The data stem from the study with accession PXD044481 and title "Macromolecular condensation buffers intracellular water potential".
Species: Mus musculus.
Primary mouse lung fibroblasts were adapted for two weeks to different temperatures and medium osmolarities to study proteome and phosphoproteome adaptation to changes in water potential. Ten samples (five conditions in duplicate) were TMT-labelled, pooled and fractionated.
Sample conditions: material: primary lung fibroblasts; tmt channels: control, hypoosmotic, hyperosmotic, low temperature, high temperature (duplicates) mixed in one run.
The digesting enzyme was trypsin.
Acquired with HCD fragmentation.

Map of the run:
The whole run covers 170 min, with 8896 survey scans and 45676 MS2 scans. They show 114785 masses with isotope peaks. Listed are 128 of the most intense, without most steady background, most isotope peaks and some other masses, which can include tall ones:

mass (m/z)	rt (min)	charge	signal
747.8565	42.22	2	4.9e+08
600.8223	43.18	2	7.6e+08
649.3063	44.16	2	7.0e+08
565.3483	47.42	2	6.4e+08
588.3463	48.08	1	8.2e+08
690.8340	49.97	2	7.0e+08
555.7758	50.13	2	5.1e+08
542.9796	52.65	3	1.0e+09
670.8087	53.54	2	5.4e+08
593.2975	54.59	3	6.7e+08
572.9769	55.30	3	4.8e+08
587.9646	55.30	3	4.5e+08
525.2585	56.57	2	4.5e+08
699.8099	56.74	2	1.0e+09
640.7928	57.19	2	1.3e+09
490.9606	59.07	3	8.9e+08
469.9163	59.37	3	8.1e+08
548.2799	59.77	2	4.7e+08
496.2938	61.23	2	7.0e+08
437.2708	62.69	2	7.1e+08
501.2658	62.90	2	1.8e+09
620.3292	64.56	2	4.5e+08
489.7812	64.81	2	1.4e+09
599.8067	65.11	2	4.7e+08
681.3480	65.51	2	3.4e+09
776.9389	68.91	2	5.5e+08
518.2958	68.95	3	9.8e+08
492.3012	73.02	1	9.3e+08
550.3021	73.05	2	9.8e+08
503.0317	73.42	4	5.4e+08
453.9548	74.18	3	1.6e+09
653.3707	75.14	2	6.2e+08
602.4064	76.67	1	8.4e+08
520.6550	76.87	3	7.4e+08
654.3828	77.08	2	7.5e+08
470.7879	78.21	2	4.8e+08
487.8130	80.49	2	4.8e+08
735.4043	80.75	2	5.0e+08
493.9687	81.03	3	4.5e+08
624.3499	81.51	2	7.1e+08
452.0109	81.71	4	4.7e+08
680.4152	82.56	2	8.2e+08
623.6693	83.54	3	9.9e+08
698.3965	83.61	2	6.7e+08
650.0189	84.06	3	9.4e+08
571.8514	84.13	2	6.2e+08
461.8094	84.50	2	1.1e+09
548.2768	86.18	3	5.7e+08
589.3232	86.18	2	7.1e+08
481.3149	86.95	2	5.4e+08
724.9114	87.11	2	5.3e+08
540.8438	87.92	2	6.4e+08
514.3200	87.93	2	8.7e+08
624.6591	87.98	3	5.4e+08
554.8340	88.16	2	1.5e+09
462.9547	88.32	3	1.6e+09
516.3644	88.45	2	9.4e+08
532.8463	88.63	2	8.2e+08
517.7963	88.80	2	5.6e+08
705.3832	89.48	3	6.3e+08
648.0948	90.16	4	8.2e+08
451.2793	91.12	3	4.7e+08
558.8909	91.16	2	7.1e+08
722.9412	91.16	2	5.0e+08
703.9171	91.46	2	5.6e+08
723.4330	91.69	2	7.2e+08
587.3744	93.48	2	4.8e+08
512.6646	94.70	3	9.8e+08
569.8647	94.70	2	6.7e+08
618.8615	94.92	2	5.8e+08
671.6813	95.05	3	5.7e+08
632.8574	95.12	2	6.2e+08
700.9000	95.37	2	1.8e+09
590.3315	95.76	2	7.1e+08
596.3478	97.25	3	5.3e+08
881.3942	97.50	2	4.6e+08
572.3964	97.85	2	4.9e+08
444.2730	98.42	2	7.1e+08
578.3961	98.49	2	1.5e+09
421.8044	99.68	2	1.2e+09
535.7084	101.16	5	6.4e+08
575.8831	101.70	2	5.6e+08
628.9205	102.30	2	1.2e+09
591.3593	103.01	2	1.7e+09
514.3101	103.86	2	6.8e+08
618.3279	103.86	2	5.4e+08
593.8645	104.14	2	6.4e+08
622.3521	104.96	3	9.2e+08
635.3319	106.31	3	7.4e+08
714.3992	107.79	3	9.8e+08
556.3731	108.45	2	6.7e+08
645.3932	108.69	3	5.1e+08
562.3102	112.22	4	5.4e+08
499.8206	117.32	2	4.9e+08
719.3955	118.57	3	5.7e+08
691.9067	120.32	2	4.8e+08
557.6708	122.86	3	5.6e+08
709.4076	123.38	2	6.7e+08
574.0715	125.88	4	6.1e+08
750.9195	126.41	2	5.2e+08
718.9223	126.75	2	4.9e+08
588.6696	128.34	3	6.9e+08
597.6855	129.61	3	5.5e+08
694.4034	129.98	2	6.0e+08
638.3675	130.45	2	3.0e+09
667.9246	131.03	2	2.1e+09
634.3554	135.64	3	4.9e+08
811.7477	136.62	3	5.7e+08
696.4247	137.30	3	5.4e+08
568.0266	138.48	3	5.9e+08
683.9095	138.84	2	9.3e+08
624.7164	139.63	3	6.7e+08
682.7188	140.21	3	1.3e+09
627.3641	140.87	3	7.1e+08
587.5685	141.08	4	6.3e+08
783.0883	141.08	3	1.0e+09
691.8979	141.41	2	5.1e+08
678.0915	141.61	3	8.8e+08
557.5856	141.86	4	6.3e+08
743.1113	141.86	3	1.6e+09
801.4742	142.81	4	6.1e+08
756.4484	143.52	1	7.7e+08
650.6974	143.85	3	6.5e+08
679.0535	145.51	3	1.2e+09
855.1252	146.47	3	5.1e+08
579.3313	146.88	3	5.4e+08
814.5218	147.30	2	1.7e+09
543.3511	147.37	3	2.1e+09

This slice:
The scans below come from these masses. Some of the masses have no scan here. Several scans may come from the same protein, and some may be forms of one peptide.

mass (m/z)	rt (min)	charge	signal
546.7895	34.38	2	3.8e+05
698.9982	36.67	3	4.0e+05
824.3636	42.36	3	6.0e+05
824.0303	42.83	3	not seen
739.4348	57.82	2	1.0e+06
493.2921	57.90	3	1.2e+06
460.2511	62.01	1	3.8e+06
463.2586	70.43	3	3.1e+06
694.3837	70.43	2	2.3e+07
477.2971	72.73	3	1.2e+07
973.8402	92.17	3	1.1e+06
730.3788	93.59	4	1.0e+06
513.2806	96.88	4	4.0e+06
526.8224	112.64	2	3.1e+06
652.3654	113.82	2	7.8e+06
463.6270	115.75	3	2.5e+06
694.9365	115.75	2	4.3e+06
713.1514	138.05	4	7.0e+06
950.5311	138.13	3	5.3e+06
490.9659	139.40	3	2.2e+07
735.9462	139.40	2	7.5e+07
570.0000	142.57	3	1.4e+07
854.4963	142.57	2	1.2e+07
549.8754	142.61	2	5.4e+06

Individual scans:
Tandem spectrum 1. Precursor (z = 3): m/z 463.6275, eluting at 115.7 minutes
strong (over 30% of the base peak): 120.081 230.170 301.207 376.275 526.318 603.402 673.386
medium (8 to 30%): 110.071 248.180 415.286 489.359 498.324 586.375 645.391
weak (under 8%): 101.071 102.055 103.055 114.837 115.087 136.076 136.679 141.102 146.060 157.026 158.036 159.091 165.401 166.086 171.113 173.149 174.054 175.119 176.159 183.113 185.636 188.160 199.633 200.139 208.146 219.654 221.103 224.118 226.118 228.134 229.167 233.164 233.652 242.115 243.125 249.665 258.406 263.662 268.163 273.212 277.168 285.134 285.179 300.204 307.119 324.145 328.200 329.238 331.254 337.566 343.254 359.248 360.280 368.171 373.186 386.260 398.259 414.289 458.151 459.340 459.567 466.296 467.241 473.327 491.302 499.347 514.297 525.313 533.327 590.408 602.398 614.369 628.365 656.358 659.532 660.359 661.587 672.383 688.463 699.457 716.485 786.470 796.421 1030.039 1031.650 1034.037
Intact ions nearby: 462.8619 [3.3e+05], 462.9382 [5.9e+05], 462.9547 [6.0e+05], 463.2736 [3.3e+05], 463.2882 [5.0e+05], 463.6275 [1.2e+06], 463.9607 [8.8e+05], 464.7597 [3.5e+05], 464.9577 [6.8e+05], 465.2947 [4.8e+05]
Peaks accounted for: 101.071 (immonium Q), 120.081 (immonium F), 200.139 (IN-CO internal), 226.118 (PQ internal), 228.134 (IN internal), 230.170 (whole tag), 273.212 (a1), 301.207 (b1), 359.248 (y1-NH3), 373.186 (PQF internal), 376.275 (y1), 398.259 (b2), 489.359 (y2), 498.324 (a3), 526.318 (b3), 586.375 (y3-NH3), 603.402 (y3), 645.391 (a4), 656.358 (b4-NH3), 673.386 (b4), 699.457 (y4-NH3), 716.485 (y4), 786.470 (b5)
Interpretation: [+229.1629]-APQFINLK[+229.1629]
Probability: 99%
Lower-ranked matches: none

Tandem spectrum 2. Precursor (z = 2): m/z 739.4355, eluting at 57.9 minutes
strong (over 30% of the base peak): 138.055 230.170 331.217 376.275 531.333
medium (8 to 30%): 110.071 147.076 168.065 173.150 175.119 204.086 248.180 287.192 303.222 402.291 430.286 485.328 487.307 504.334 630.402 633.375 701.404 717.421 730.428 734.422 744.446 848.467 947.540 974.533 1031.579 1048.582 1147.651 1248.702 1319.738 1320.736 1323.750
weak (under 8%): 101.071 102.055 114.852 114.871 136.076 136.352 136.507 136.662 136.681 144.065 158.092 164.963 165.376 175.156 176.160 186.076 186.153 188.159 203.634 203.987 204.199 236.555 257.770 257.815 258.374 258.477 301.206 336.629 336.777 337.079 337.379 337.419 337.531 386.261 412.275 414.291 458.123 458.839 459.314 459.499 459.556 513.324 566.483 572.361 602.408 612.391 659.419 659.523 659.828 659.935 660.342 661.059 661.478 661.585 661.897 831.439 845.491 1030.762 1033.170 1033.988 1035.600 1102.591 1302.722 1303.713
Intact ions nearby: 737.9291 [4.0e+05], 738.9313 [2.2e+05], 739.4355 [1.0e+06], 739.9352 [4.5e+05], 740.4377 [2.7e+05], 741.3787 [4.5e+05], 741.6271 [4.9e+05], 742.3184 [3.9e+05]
Peaks accounted for: 101.071 (immonium Q), 102.055 (immonium E), 230.170 (whole tag), 303.222 (a1), 331.217 (b1), 376.275 (y1), 402.291 (a2), 412.275 (b2-H2O), 430.286 (b2), 487.307 (y2-NH3), 504.334 (y2), 513.324 (b3-H2O), 531.333 (b3), 602.408 (a4), 612.391 (b4-H2O), 630.402 (b4), 633.375 (y3), 730.428 (p-H2O++), 734.422 (y4), 744.446 (b5), 831.439 (y5-NH3), 845.491 (b6), 848.467 (y5), 947.540 (y6), 974.533 (b7), 1048.582 (y7), 1102.591 (b8), 1147.651 (y8)
Interpretation: [+229.1629]-TVTVNTEQK[+229.1629]
Probability: 99%
Lower-ranked matches: none

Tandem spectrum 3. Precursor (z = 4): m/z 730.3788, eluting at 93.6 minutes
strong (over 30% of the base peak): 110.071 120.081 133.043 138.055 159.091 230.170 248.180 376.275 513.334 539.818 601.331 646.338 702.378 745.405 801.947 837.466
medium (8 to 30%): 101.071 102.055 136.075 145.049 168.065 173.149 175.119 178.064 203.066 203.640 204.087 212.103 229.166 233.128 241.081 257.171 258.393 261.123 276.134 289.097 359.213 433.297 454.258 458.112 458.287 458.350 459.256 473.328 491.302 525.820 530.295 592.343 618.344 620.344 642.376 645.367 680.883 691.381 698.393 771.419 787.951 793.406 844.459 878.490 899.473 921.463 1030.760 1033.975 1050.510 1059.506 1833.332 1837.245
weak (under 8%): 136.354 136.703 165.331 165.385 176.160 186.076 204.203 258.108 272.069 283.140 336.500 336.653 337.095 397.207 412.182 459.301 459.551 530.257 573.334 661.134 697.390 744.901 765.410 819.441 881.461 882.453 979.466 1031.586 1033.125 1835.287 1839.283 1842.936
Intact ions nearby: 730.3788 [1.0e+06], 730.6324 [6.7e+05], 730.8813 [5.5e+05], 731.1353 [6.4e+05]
Peaks accounted for: 101.071 (immonium Q), 102.055 (immonium E), 110.071 (immonium H), 133.043 (immonium C(cam)), 136.075 (immonium Y), 159.091 (immonium W), 230.170 (whole tag), 257.171 (y2++), 283.140 (PNA internal), 359.213 (b1), 376.275 (y1), 412.182 (PNAE internal), 458.287 (b4++), 513.334 (y2), 530.257 (y6++), 539.818 (b5++), 642.376 (y3), 645.367 (b7++), 680.883 (b8++), 745.405 (b9++), 771.419 (y4), 801.947 (b10++), 837.466 (b11++), 881.461 (y5-H2O), 882.453 (y5-NH3), 899.473 (y5), 1059.506 (y6)
Interpretation: [+229.1629]-EAQK[+229.1629]YPNAELAWC[+57.0215]QEEHK[+229.1629]
Probability: 99%
Lower-ranked matches: none

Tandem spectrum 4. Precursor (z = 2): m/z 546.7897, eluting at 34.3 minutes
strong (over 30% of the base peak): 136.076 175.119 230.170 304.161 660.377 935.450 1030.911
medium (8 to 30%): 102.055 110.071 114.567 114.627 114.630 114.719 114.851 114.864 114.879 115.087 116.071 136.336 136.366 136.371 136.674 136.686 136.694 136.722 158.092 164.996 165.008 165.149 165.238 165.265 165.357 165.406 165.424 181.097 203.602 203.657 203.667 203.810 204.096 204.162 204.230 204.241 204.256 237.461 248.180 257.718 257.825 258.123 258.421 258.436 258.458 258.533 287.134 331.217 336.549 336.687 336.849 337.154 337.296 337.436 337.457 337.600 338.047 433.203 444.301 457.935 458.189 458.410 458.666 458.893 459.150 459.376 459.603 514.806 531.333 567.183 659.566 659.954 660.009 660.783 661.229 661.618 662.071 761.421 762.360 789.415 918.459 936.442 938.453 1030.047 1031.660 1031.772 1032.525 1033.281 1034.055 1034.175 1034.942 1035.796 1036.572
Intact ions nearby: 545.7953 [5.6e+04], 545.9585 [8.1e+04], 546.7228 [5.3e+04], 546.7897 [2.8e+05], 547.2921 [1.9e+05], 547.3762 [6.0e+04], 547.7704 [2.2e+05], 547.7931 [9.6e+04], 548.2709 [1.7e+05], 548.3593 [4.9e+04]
Peaks accounted for: 102.055 (immonium E), 158.092 (y1-NH3), 175.119 (y1), 230.170 (whole tag), 287.134 (y2-NH3), 304.161 (y2), 331.217 (b1), 433.203 (y3), 444.301 (b2), 531.333 (b3), 660.377 (b4), 761.421 (a5), 762.360 (y6), 789.415 (b5), 918.459 (b6)
Interpretation: [+229.1629]-TISEEER
Probability: 50%
Lower-ranked matches: [+229.1629]-TLSEEER [50%]
The I/L forms fit the peaks equally well.

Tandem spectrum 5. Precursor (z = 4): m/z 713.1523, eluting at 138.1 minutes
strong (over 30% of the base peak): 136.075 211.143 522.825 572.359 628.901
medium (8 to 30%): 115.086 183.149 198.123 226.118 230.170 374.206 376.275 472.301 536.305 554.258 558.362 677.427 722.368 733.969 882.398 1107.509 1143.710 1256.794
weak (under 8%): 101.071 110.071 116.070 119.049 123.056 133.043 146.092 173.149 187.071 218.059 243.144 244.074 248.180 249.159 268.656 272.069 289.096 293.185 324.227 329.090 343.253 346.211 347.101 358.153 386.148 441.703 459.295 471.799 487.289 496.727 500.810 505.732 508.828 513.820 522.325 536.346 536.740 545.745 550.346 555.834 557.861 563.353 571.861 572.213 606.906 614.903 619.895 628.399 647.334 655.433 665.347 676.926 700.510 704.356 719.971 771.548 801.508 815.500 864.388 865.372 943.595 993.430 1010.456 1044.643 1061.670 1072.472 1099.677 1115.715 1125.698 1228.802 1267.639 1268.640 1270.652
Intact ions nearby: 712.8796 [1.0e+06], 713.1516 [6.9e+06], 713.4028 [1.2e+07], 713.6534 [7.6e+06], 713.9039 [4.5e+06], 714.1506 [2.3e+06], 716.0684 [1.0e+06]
Peaks accounted for: 101.071 (immonium Q), 133.043 (immonium C(cam)), 136.075 (immonium Y), 183.149 (IP-CO internal), 187.071 (GE internal), 198.123 (PQ-CO internal), 211.143 (IP internal), 218.059 (C[+57.0215]G internal), 226.118 (PQ internal), 230.170 (whole tag), 268.656 (y2++), 289.096 (QC[+57.0215] internal), 324.227 (IPL internal), 329.090 (C[+57.0215]GE-H2O internal), 343.253 (b1), 347.101 (C[+57.0215]GE internal), 374.206 (PLY internal), 376.275 (y1), 386.148 (PQC[+57.0215] internal), 441.703 (y5++), 472.301 (b5++), 487.289 (IPLY internal), 496.727 (y6-H2O++), 505.732 (y6++), 513.820 (b6-H2O++), 522.825 (b6++), 536.305 (y2), 545.745 (y7-NH3++), 554.258 (y7++), 563.353 (b7-H2O++), 572.213 (PQC[+57.0215]GE internal), 572.359 (b7++), 619.895 (b8-H2O++), 628.901 (b8++), 647.334 (y3-H2O), 665.347 (y3), 677.427 (b9++), 700.510 (b2), 704.356 (y4-H2O), 722.368 (y4), 733.969 (b10++), 771.548 (b3), 815.500 (b11++), 864.388 (y5-H2O), 865.372 (y5-NH3), 882.398 (y5), 943.595 (b5), 993.430 (y6-NH3), 1010.456 (y6), 1044.643 (b6), 1107.509 (y7), 1115.715 (a7), 1125.698 (b7-H2O), 1143.710 (b7), 1228.802 (a8), 1256.794 (b8)
Interpretation: [+229.1629]-LK[+229.1629]AGDTVIPLYIPQC[+57.0215]GEC[+57.0215]K[+229.1629]
Probability: 99%
Lower-ranked matches: none

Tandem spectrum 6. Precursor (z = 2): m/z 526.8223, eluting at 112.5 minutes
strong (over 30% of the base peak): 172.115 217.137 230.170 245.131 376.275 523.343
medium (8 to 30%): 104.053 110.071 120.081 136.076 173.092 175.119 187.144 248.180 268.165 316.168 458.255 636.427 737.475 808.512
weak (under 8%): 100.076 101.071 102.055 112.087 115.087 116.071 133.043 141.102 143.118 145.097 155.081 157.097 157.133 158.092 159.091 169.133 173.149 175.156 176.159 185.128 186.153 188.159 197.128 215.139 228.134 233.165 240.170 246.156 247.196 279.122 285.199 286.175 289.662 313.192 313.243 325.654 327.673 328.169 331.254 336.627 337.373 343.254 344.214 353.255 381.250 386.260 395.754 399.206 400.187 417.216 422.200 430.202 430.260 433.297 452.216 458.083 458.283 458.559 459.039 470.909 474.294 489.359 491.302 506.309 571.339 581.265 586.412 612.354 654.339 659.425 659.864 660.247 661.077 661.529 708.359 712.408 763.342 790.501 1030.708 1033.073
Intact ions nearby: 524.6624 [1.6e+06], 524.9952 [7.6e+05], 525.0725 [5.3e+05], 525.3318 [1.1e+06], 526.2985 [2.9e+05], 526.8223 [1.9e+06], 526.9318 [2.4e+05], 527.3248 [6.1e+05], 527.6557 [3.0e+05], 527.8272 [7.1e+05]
Peaks accounted for: 104.053 (immonium M), 120.081 (immonium F), 145.097 (AT-CO internal), 155.081 (AT-H2O internal), 157.133 (LA-CO internal), 173.092 (AT internal), 185.128 (LA internal), 187.144 (TL-CO internal), 197.128 (TL-H2O internal), 215.139 (TL internal), 217.137 (a2), 230.170 (whole tag), 245.131 (b2), 268.165 (LAT-H2O internal), 286.175 (LAT internal), 316.168 (b3), 376.275 (y1), 395.754 (y5-H2O++), 399.206 (b4-H2O), 417.216 (b4), 523.343 (y2), 636.427 (y3), 737.475 (y4), 790.501 (y5-H2O), 808.512 (y5)
Interpretation: MLATLFK[+229.1629]
Probability: 95%
Lower-ranked matches: none

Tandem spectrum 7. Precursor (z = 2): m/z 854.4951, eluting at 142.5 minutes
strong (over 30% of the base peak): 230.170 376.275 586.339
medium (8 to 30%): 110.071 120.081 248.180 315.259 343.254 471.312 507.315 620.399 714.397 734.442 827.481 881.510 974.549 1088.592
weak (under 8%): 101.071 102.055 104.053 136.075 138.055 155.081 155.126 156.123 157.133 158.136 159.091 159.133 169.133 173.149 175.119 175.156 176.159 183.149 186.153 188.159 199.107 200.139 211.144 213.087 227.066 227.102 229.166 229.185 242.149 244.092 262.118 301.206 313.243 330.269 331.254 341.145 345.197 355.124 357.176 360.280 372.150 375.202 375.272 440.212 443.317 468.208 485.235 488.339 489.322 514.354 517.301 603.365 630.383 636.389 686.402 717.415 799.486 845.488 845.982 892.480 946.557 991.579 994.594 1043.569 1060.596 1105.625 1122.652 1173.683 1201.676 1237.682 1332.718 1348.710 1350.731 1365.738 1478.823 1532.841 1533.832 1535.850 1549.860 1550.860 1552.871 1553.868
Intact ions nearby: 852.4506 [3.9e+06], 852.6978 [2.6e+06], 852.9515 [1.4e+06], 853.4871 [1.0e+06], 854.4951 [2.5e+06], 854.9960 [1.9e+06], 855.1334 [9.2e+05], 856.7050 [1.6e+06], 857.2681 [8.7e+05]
Peaks accounted for: 101.071 (immonium Q), 104.053 (immonium M), 120.081 (immonium F), 230.170 (whole tag), 242.149 (QI internal), 244.092 (QD internal), 262.118 (FN internal), 315.259 (a1), 343.254 (b1), 357.176 (DQI internal), 372.150 (QDQ internal), 375.202 (IFN internal), 376.275 (y1), 443.317 (a2), 471.312 (b2), 485.235 (QDQI internal), 507.315 (y2), 586.339 (b3), 620.399 (y3), 686.402 (a4), 714.397 (b4), 717.415 (y4-NH3), 734.442 (y4), 799.486 (a5), 827.481 (b5), 845.488 (p-H2O++), 845.982 (p-NH3++), 881.510 (y5), 946.557 (a6), 974.549 (b6), 994.594 (y6), 1060.596 (a7), 1088.592 (b7), 1105.625 (y7-NH3), 1122.652 (y7), 1173.683 (a8), 1201.676 (b8), 1237.682 (y8), 1332.718 (b9), 1348.710 (y9-NH3), 1365.738 (y9)
Interpretation: [+229.1629]-LQDQIFNLMK[+229.1629]
Probability: 99%
Lower-ranked matches: none

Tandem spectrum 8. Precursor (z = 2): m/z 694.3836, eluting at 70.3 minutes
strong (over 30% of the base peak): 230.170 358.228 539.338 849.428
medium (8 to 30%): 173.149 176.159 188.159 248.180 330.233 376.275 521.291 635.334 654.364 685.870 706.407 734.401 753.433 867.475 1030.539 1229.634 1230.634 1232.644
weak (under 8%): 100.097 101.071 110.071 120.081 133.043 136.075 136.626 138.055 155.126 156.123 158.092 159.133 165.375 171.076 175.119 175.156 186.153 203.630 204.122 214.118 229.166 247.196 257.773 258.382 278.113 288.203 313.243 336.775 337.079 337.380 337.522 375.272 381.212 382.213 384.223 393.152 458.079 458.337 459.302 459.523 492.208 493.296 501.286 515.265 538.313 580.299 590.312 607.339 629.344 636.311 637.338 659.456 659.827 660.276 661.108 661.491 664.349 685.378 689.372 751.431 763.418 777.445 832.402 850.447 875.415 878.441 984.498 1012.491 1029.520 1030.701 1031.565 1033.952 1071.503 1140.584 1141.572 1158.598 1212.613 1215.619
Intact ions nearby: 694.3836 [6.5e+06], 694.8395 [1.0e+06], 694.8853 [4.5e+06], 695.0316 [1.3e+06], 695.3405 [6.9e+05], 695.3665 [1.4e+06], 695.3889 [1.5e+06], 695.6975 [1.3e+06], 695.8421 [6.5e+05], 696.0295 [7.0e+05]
Peaks accounted for: 101.071 (immonium Q), 136.075 (immonium Y), 214.118 (NV internal), 230.170 (whole tag), 278.113 (YN internal), 330.233 (a1), 358.228 (b1), 376.275 (y1), 492.208 (YNVD internal), 493.296 (a2), 521.291 (b2), 539.338 (y2), 607.339 (a3), 635.334 (b3), 637.338 (y3-NH3), 654.364 (y3), 685.378 (p-H2O++), 685.870 (p-NH3++), 706.407 (a4), 734.401 (b4), 753.433 (y4), 832.402 (b5-NH3), 849.428 (b5), 850.447 (y5-NH3), 867.475 (y5), 984.498 (a6), 1012.491 (b6), 1030.539 (y6)
Interpretation: [+229.1629]-QYNVDYK[+229.1629]
Probability: 99%
Lower-ranked matches: none

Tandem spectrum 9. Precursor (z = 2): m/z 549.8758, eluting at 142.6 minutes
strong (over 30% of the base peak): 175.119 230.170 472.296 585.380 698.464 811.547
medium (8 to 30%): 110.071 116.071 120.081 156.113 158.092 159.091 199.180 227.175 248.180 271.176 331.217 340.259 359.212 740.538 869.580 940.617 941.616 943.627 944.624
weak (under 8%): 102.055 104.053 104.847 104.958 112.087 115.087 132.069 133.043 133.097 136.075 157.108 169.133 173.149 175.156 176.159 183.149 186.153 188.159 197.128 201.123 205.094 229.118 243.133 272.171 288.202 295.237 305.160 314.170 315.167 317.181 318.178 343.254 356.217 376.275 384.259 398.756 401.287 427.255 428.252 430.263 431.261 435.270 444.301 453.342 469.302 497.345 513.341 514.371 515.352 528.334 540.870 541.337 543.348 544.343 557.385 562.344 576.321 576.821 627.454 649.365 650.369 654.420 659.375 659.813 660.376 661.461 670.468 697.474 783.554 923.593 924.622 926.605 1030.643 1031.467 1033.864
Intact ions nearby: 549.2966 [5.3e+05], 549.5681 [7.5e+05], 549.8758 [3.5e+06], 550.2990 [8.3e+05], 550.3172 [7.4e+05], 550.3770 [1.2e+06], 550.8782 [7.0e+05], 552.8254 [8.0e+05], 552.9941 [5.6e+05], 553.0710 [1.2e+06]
Peaks accounted for: 102.055 (immonium E), 112.087 (immonium R-NH3), 157.108 (y1-H2O), 158.092 (y1-NH3), 175.119 (y1), 199.180 (LL-CO internal), 227.175 (LL internal), 230.170 (whole tag), 271.176 (y2-NH3), 288.202 (y2), 331.217 (a1), 340.259 (LLL internal), 359.212 (b1), 384.259 (y3-NH3), 401.287 (y3), 444.301 (a2), 453.342 (LLLL internal), 472.296 (b2), 497.345 (y4-NH3), 514.371 (y4), 540.870 (p-H2O++), 557.385 (a3), 585.380 (b3), 627.454 (y5), 670.468 (a4), 698.464 (b4), 740.538 (y6), 783.554 (a5), 811.547 (b5)
Interpretation: [+229.1629]-ELLLLIR
Probability: 50%
Lower-ranked matches: [+229.1629]-EILLIIR [10%]; [+229.1629]-EILILLR [10%]; [+229.1629]-ELLLLLR [10%]; another sequence or form [20%]
The I/L forms fit the peaks equally well.

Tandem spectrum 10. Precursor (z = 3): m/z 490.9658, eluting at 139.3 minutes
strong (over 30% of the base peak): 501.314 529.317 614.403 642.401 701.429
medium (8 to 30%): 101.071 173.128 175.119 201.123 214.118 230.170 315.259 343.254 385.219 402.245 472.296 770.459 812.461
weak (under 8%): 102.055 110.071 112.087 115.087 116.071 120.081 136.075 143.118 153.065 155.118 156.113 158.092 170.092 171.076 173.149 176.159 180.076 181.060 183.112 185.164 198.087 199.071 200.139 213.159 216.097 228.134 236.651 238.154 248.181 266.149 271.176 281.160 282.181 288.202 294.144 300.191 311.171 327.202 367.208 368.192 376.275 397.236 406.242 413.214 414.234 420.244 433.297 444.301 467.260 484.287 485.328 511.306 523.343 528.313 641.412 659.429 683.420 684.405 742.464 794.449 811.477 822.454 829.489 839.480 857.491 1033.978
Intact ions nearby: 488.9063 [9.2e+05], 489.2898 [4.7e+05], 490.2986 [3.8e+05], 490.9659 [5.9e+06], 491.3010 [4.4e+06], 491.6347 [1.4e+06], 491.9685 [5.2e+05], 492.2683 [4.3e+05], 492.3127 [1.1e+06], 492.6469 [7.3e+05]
Peaks accounted for: 101.071 (immonium Q), 102.055 (immonium E), 112.087 (immonium R-NH3), 158.092 (y1-NH3), 173.128 (SL-CO internal), 175.119 (y1), 183.112 (SL-H2O internal), 185.164 (LV-CO internal), 198.087 (QS-H2O internal), 200.139 (NL-CO internal), 201.123 (SL internal), 213.159 (LV internal), 214.118 (VN internal), 216.097 (QS internal), 228.134 (NL internal), 230.170 (whole tag), 271.176 (y2-NH3), 282.181 (SLV-H2O internal), 288.202 (y2), 300.191 (SLV internal), 315.259 (a1), 327.202 (LVN internal), 343.254 (b1), 385.219 (y3-NH3), 402.245 (y3), 406.242 (y7-H2O++), 414.234 (SLVN internal), 444.301 (a2), 472.296 (b2), 484.287 (y4-NH3), 501.314 (y4), 511.306 (b3-H2O), 529.317 (b3), 614.403 (y5), 642.401 (b4), 683.420 (y6-H2O), 684.405 (y6-NH3), 701.429 (y6), 742.464 (a5), 770.459 (b5), 811.477 (y7-H2O), 812.461 (y7-NH3), 829.489 (y7), 839.480 (b6-H2O), 857.491 (b6)
Interpretation: [+229.1629]-IEGLQSLVNLR
Probability: 99%
Lower-ranked matches: none

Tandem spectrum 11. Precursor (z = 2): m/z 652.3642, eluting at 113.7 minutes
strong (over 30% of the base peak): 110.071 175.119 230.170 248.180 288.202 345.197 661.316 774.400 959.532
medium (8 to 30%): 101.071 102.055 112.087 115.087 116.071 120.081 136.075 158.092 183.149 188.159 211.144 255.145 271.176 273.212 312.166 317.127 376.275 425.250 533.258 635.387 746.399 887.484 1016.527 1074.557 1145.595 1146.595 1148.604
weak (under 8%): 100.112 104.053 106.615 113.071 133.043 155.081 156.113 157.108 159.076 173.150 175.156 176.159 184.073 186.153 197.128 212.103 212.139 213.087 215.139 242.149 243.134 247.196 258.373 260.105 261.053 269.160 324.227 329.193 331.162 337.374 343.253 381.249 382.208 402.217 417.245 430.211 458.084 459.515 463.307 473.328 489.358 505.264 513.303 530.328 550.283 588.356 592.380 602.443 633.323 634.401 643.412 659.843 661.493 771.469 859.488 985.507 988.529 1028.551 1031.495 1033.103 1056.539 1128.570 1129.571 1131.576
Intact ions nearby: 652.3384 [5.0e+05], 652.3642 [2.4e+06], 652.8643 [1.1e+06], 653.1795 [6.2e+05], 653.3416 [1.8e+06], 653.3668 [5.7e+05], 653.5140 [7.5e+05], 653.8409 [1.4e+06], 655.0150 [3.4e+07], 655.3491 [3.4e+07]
Peaks accounted for: 101.071 (immonium Q), 102.055 (immonium E), 104.053 (immonium M), 112.087 (immonium R-NH3), 157.108 (y1-H2O), 158.092 (y1-NH3), 175.119 (y1), 215.139 (LE-CO internal), 230.170 (whole tag), 242.149 (QI internal), 243.134 (LE internal), 260.105 (MQ internal), 271.176 (y2-NH3), 288.202 (y2), 317.127 (GMQ internal), 345.197 (b1), 402.217 (b2), 417.245 (y3), 430.211 (GMQI internal), 505.264 (a3), 513.303 (y4-NH3), 530.328 (y4), 533.258 (b3), 633.323 (a4), 643.412 (y5), 661.316 (b4), 771.469 (y6), 774.400 (b5), 859.488 (a6), 887.484 (b6), 959.532 (y8), 988.529 (a7), 1016.527 (b7)
Interpretation: [+229.1629]-N[+0.9840]GMQILEIR
Probability: 99%
Lower-ranked matches: none

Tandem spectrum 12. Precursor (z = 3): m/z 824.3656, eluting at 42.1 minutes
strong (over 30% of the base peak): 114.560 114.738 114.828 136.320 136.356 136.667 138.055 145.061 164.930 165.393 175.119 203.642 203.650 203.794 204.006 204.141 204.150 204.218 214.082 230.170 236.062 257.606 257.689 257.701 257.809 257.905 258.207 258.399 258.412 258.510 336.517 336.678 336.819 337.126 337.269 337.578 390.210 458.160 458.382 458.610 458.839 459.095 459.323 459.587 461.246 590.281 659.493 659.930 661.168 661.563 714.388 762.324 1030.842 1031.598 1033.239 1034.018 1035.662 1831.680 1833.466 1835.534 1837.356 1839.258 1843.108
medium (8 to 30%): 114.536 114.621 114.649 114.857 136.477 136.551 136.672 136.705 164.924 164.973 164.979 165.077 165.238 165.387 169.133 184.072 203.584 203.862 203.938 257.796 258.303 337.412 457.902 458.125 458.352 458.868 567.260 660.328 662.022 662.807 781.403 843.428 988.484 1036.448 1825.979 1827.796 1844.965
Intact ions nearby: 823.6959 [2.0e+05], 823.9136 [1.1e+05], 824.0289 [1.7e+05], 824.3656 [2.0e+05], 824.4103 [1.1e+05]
Peaks accounted for: 175.119 (y1), 230.170 (whole tag), 390.210 (y3), 461.246 (y4), 590.281 (b4), 714.388 (y7), 762.324 (b6), 843.428 (y8)
Interpretation: [+229.1629]-GGMDGDGSGSGSGSGSGSEGPVANTR selected as M+2
Probability: 90%
Lower-ranked matches: none

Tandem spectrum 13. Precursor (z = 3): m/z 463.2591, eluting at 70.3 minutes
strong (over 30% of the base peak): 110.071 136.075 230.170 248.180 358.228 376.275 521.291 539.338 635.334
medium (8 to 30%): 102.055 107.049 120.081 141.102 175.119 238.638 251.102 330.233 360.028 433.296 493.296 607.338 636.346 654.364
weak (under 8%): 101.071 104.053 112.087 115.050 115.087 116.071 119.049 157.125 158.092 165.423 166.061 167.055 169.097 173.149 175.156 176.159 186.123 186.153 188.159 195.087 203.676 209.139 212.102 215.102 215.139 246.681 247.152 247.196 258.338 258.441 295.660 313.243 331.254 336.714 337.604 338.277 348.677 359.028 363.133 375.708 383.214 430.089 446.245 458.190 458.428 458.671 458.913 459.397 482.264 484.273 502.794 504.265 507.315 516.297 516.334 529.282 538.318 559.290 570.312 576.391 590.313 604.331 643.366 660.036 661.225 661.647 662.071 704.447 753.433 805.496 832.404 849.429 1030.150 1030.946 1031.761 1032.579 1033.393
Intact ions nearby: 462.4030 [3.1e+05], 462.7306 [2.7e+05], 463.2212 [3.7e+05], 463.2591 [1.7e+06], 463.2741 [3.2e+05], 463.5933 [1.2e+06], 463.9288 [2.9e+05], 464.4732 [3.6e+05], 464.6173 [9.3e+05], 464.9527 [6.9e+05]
Same neutral mass as scan 8, in a different charge state and at about the same time. Shared peaks include scan 8's b1, b2, b3, b5, y1, y2, y3 and y4.
Peaks accounted for: 101.071 (immonium Q), 136.075 (immonium Y), 215.102 (VD internal), 230.170 (whole tag), 330.233 (a1), 358.228 (b1), 376.275 (y1), 493.296 (a2), 504.265 (b2-NH3), 521.291 (b2), 539.338 (y2), 607.338 (a3), 635.334 (b3), 654.364 (y3), 753.433 (y4), 832.404 (b5-NH3), 849.429 (b5)
Interpretation: [+229.1629]-QYNVDYK[+229.1629]
Probability: 99%
Lower-ranked matches: none

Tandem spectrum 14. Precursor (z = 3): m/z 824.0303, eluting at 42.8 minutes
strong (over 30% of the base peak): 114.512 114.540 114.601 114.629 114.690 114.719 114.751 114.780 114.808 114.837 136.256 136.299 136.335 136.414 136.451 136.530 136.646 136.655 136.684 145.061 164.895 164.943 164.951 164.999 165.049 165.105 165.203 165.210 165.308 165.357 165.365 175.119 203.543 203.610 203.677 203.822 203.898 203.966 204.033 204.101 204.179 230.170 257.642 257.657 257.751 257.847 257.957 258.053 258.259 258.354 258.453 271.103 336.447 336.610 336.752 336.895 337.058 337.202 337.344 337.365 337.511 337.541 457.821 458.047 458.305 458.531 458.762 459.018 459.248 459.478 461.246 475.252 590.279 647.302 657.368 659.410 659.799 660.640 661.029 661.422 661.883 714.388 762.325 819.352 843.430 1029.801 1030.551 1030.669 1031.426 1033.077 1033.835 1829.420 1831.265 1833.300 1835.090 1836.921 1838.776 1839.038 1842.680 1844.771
Peaks accounted for: 175.119 (y1), 230.170 (whole tag), 461.246 (y4), 475.252 (b3), 590.279 (b4), 647.302 (b5), 657.368 (y6), 714.388 (y7), 762.325 (b6), 819.352 (b7), 843.430 (y8)
Interpretation: [+229.1629]-GGMDGDGSGSGSGSGSGSEGPVANTR selected as M+1
Probability: 90%
Lower-ranked matches: none

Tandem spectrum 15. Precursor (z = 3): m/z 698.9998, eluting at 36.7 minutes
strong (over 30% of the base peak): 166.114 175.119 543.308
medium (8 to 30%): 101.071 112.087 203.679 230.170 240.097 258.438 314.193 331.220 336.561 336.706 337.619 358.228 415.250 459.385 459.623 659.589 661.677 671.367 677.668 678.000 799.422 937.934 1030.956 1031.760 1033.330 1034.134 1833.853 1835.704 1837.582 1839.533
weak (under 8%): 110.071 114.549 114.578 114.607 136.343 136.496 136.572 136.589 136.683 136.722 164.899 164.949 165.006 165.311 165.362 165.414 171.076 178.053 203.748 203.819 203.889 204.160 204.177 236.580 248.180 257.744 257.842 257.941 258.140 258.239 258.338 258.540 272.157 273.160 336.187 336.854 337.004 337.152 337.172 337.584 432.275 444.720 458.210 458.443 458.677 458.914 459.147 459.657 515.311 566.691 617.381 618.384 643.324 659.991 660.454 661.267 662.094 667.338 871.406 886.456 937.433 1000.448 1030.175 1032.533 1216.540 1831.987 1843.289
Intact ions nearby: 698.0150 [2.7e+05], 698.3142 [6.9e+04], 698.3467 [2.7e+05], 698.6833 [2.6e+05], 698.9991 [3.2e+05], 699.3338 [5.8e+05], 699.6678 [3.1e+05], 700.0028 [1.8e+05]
Peaks accounted for: 101.071 (immonium Q), 112.087 (immonium R-NH3), 166.114 (y2++), 175.119 (y1), 230.170 (whole tag), 273.160 (y4++), 314.193 (y2-NH3), 331.220 (y2), 358.228 (b2), 415.250 (b3), 515.311 (a4), 543.308 (b4), 671.367 (b5), 677.668 (p-CH4SO+++), 678.000 (p-CH4SO+++ iso1), 799.422 (b6), 886.456 (b7)
Interpretation: [+229.1629]-GAGQQQSQEM[+15.9949]MEVDRR
Probability: 50%
Lower-ranked matches: [+229.1629]-GAGQQQSQEMM[+15.9949]EVDRR [50%]
Too few site-determining ions to place the modification firmly.

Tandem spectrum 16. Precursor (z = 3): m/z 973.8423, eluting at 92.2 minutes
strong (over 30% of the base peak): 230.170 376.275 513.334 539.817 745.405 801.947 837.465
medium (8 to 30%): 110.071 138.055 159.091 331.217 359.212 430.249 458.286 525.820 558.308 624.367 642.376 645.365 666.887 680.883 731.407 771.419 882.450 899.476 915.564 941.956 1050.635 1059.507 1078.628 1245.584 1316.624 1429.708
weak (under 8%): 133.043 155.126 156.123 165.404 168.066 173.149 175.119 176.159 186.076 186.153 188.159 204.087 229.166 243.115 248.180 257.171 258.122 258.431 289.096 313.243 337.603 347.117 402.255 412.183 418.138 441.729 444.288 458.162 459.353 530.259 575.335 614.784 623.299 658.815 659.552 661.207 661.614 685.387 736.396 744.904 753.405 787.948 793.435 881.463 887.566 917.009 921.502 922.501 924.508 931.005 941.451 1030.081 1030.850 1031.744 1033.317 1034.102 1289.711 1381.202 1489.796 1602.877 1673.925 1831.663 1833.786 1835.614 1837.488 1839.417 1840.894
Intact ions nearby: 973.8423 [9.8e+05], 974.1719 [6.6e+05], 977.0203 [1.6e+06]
Peaks accounted for: 110.071 (immonium H), 133.043 (immonium C(cam)), 159.091 (immonium W), 230.170 (whole tag), 257.171 (y2++), 258.122 (AW internal), 289.096 (C[+57.0215]Q internal), 331.217 (a1), 347.117 (WC[+57.0215] internal), 359.212 (b1), 376.275 (y1), 402.255 (a2), 412.183 (PNAE internal), 418.138 (C[+57.0215]QE internal), 430.249 (b2), 441.729 (y5-NH3++), 458.286 (b4++), 513.334 (y2), 530.259 (y6++), 539.817 (b5++), 558.308 (b3), 614.784 (y7-NH3++), 623.299 (y7++), 624.367 (y3-H2O), 642.376 (y3), 645.365 (b7++), 658.815 (y8++), 680.883 (b8++), 736.396 (b9-H2O++), 745.405 (b9++), 753.405 (y4-H2O), 771.419 (y4), 793.435 (b10-NH3++), 801.947 (b10++), 837.465 (b11++), 881.463 (y5-H2O), 882.450 (y5-NH3), 887.566 (a4), 899.476 (y5), 915.564 (b4), 921.502 (b12-H2O++), 1050.635 (a5), 1059.507 (y6), 1078.628 (b5), 1245.584 (y7), 1316.624 (y8), 1429.708 (y9), 1489.796 (b9), 1602.877 (b10), 1673.925 (b11), 1840.894 (y13)
Interpretation: [+229.1629]-EAQK[+229.1629]YPNAELAWC[+57.0215]QEEHK[+229.1629] selected as M+1
Probability: 99%
Lower-ranked matches: none

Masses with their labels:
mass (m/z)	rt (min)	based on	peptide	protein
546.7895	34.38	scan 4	[+229.1629]-TISEEER (I or L uncertain)	Mylk (or a close relative)
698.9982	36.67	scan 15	[+229.1629]-GAGQQQSQEM[+15.9949]MEVDRR (site uncertain)	Ppp1r7
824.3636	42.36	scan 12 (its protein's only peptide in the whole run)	[+229.1629]-GGMDGDGSGSGSGSGSGSEGPVANTR selected as M+2	Phf3 (rests on one peptide)
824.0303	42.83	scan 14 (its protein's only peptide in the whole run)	[+229.1629]-GGMDGDGSGSGSGSGSGSEGPVANTR selected as M+1	Phf3 (rests on one peptide)
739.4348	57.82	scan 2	[+229.1629]-TVTVNTEQK[+229.1629]	Mylk
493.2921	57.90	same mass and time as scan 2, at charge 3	[+229.1629]-TVTVNTEQK[+229.1629]	Mylk
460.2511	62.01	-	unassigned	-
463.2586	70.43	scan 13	[+229.1629]-QYNVDYK[+229.1629]	Cops4
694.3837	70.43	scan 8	[+229.1629]-QYNVDYK[+229.1629]	Cops4
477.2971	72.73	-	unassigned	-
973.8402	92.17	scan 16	[+229.1629]-EAQK[+229.1629]YPNAELAWC[+57.0215]QEEHK[+229.1629] selected as M+1	Ogdh
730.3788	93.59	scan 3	[+229.1629]-EAQK[+229.1629]YPNAELAWC[+57.0215]QEEHK[+229.1629]	Ogdh
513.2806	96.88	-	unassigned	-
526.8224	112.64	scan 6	MLATLFK[+229.1629]	Cops4
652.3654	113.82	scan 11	[+229.1629]-N[+0.9840]GMQILEIR	Mylk
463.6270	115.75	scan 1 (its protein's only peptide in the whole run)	[+229.1629]-APQFINLK[+229.1629]	Phf3 (rests on one peptide)
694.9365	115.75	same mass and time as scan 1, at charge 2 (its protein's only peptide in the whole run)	[+229.1629]-APQFINLK[+229.1629]	Phf3 (rests on one peptide)
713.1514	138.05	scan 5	[+229.1629]-LK[+229.1629]AGDTVIPLYIPQC[+57.0215]GEC[+57.0215]K[+229.1629]	Adh5
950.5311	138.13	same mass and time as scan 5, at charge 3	[+229.1629]-LK[+229.1629]AGDTVIPLYIPQC[+57.0215]GEC[+57.0215]K[+229.1629]	Adh5
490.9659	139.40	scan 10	[+229.1629]-IEGLQSLVNLR	Ppp1r7
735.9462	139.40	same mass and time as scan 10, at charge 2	[+229.1629]-IEGLQSLVNLR	Ppp1r7
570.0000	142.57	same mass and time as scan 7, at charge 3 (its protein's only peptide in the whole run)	[+229.1629]-LQDQIFNLMK[+229.1629]	Rgs10 (rests on one peptide)
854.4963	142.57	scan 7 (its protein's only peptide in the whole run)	[+229.1629]-LQDQIFNLMK[+229.1629]	Rgs10 (rests on one peptide)
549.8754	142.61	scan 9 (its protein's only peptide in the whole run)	[+229.1629]-ELLLLIR (I or L uncertain)	Prpf4b (or a close relative) (rests on one peptide)

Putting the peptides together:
- Scans 1, 12 and 14: 2 peptides of PHD finger protein 3 (Phf3, B2RQG2). These scans cover residues 1601-1634 of its 2025 residues.
- Scans 2, 4 and 11: 3 peptides of Myosin light chain kinase, smooth muscle (Mylk, Q6PDN3). These scans cover residues 208-216, 925-931 and 1473-1481 of its 1941 residues. 1 of the peptides could also come from a close relative.
- Scans 6, 8 and 13: 2 peptides of COP9 signalosome complex subunit 4 (Cops4, O88544). These scans cover residues 138-144 and 245-251 of its 406 residues.
- Scans 10 and 15: 2 peptides of Protein phosphatase 1 regulatory subunit 7 (Ppp1r7, Q3UM45). These scans cover residues 6-21 and 246-256 of its 361 residues.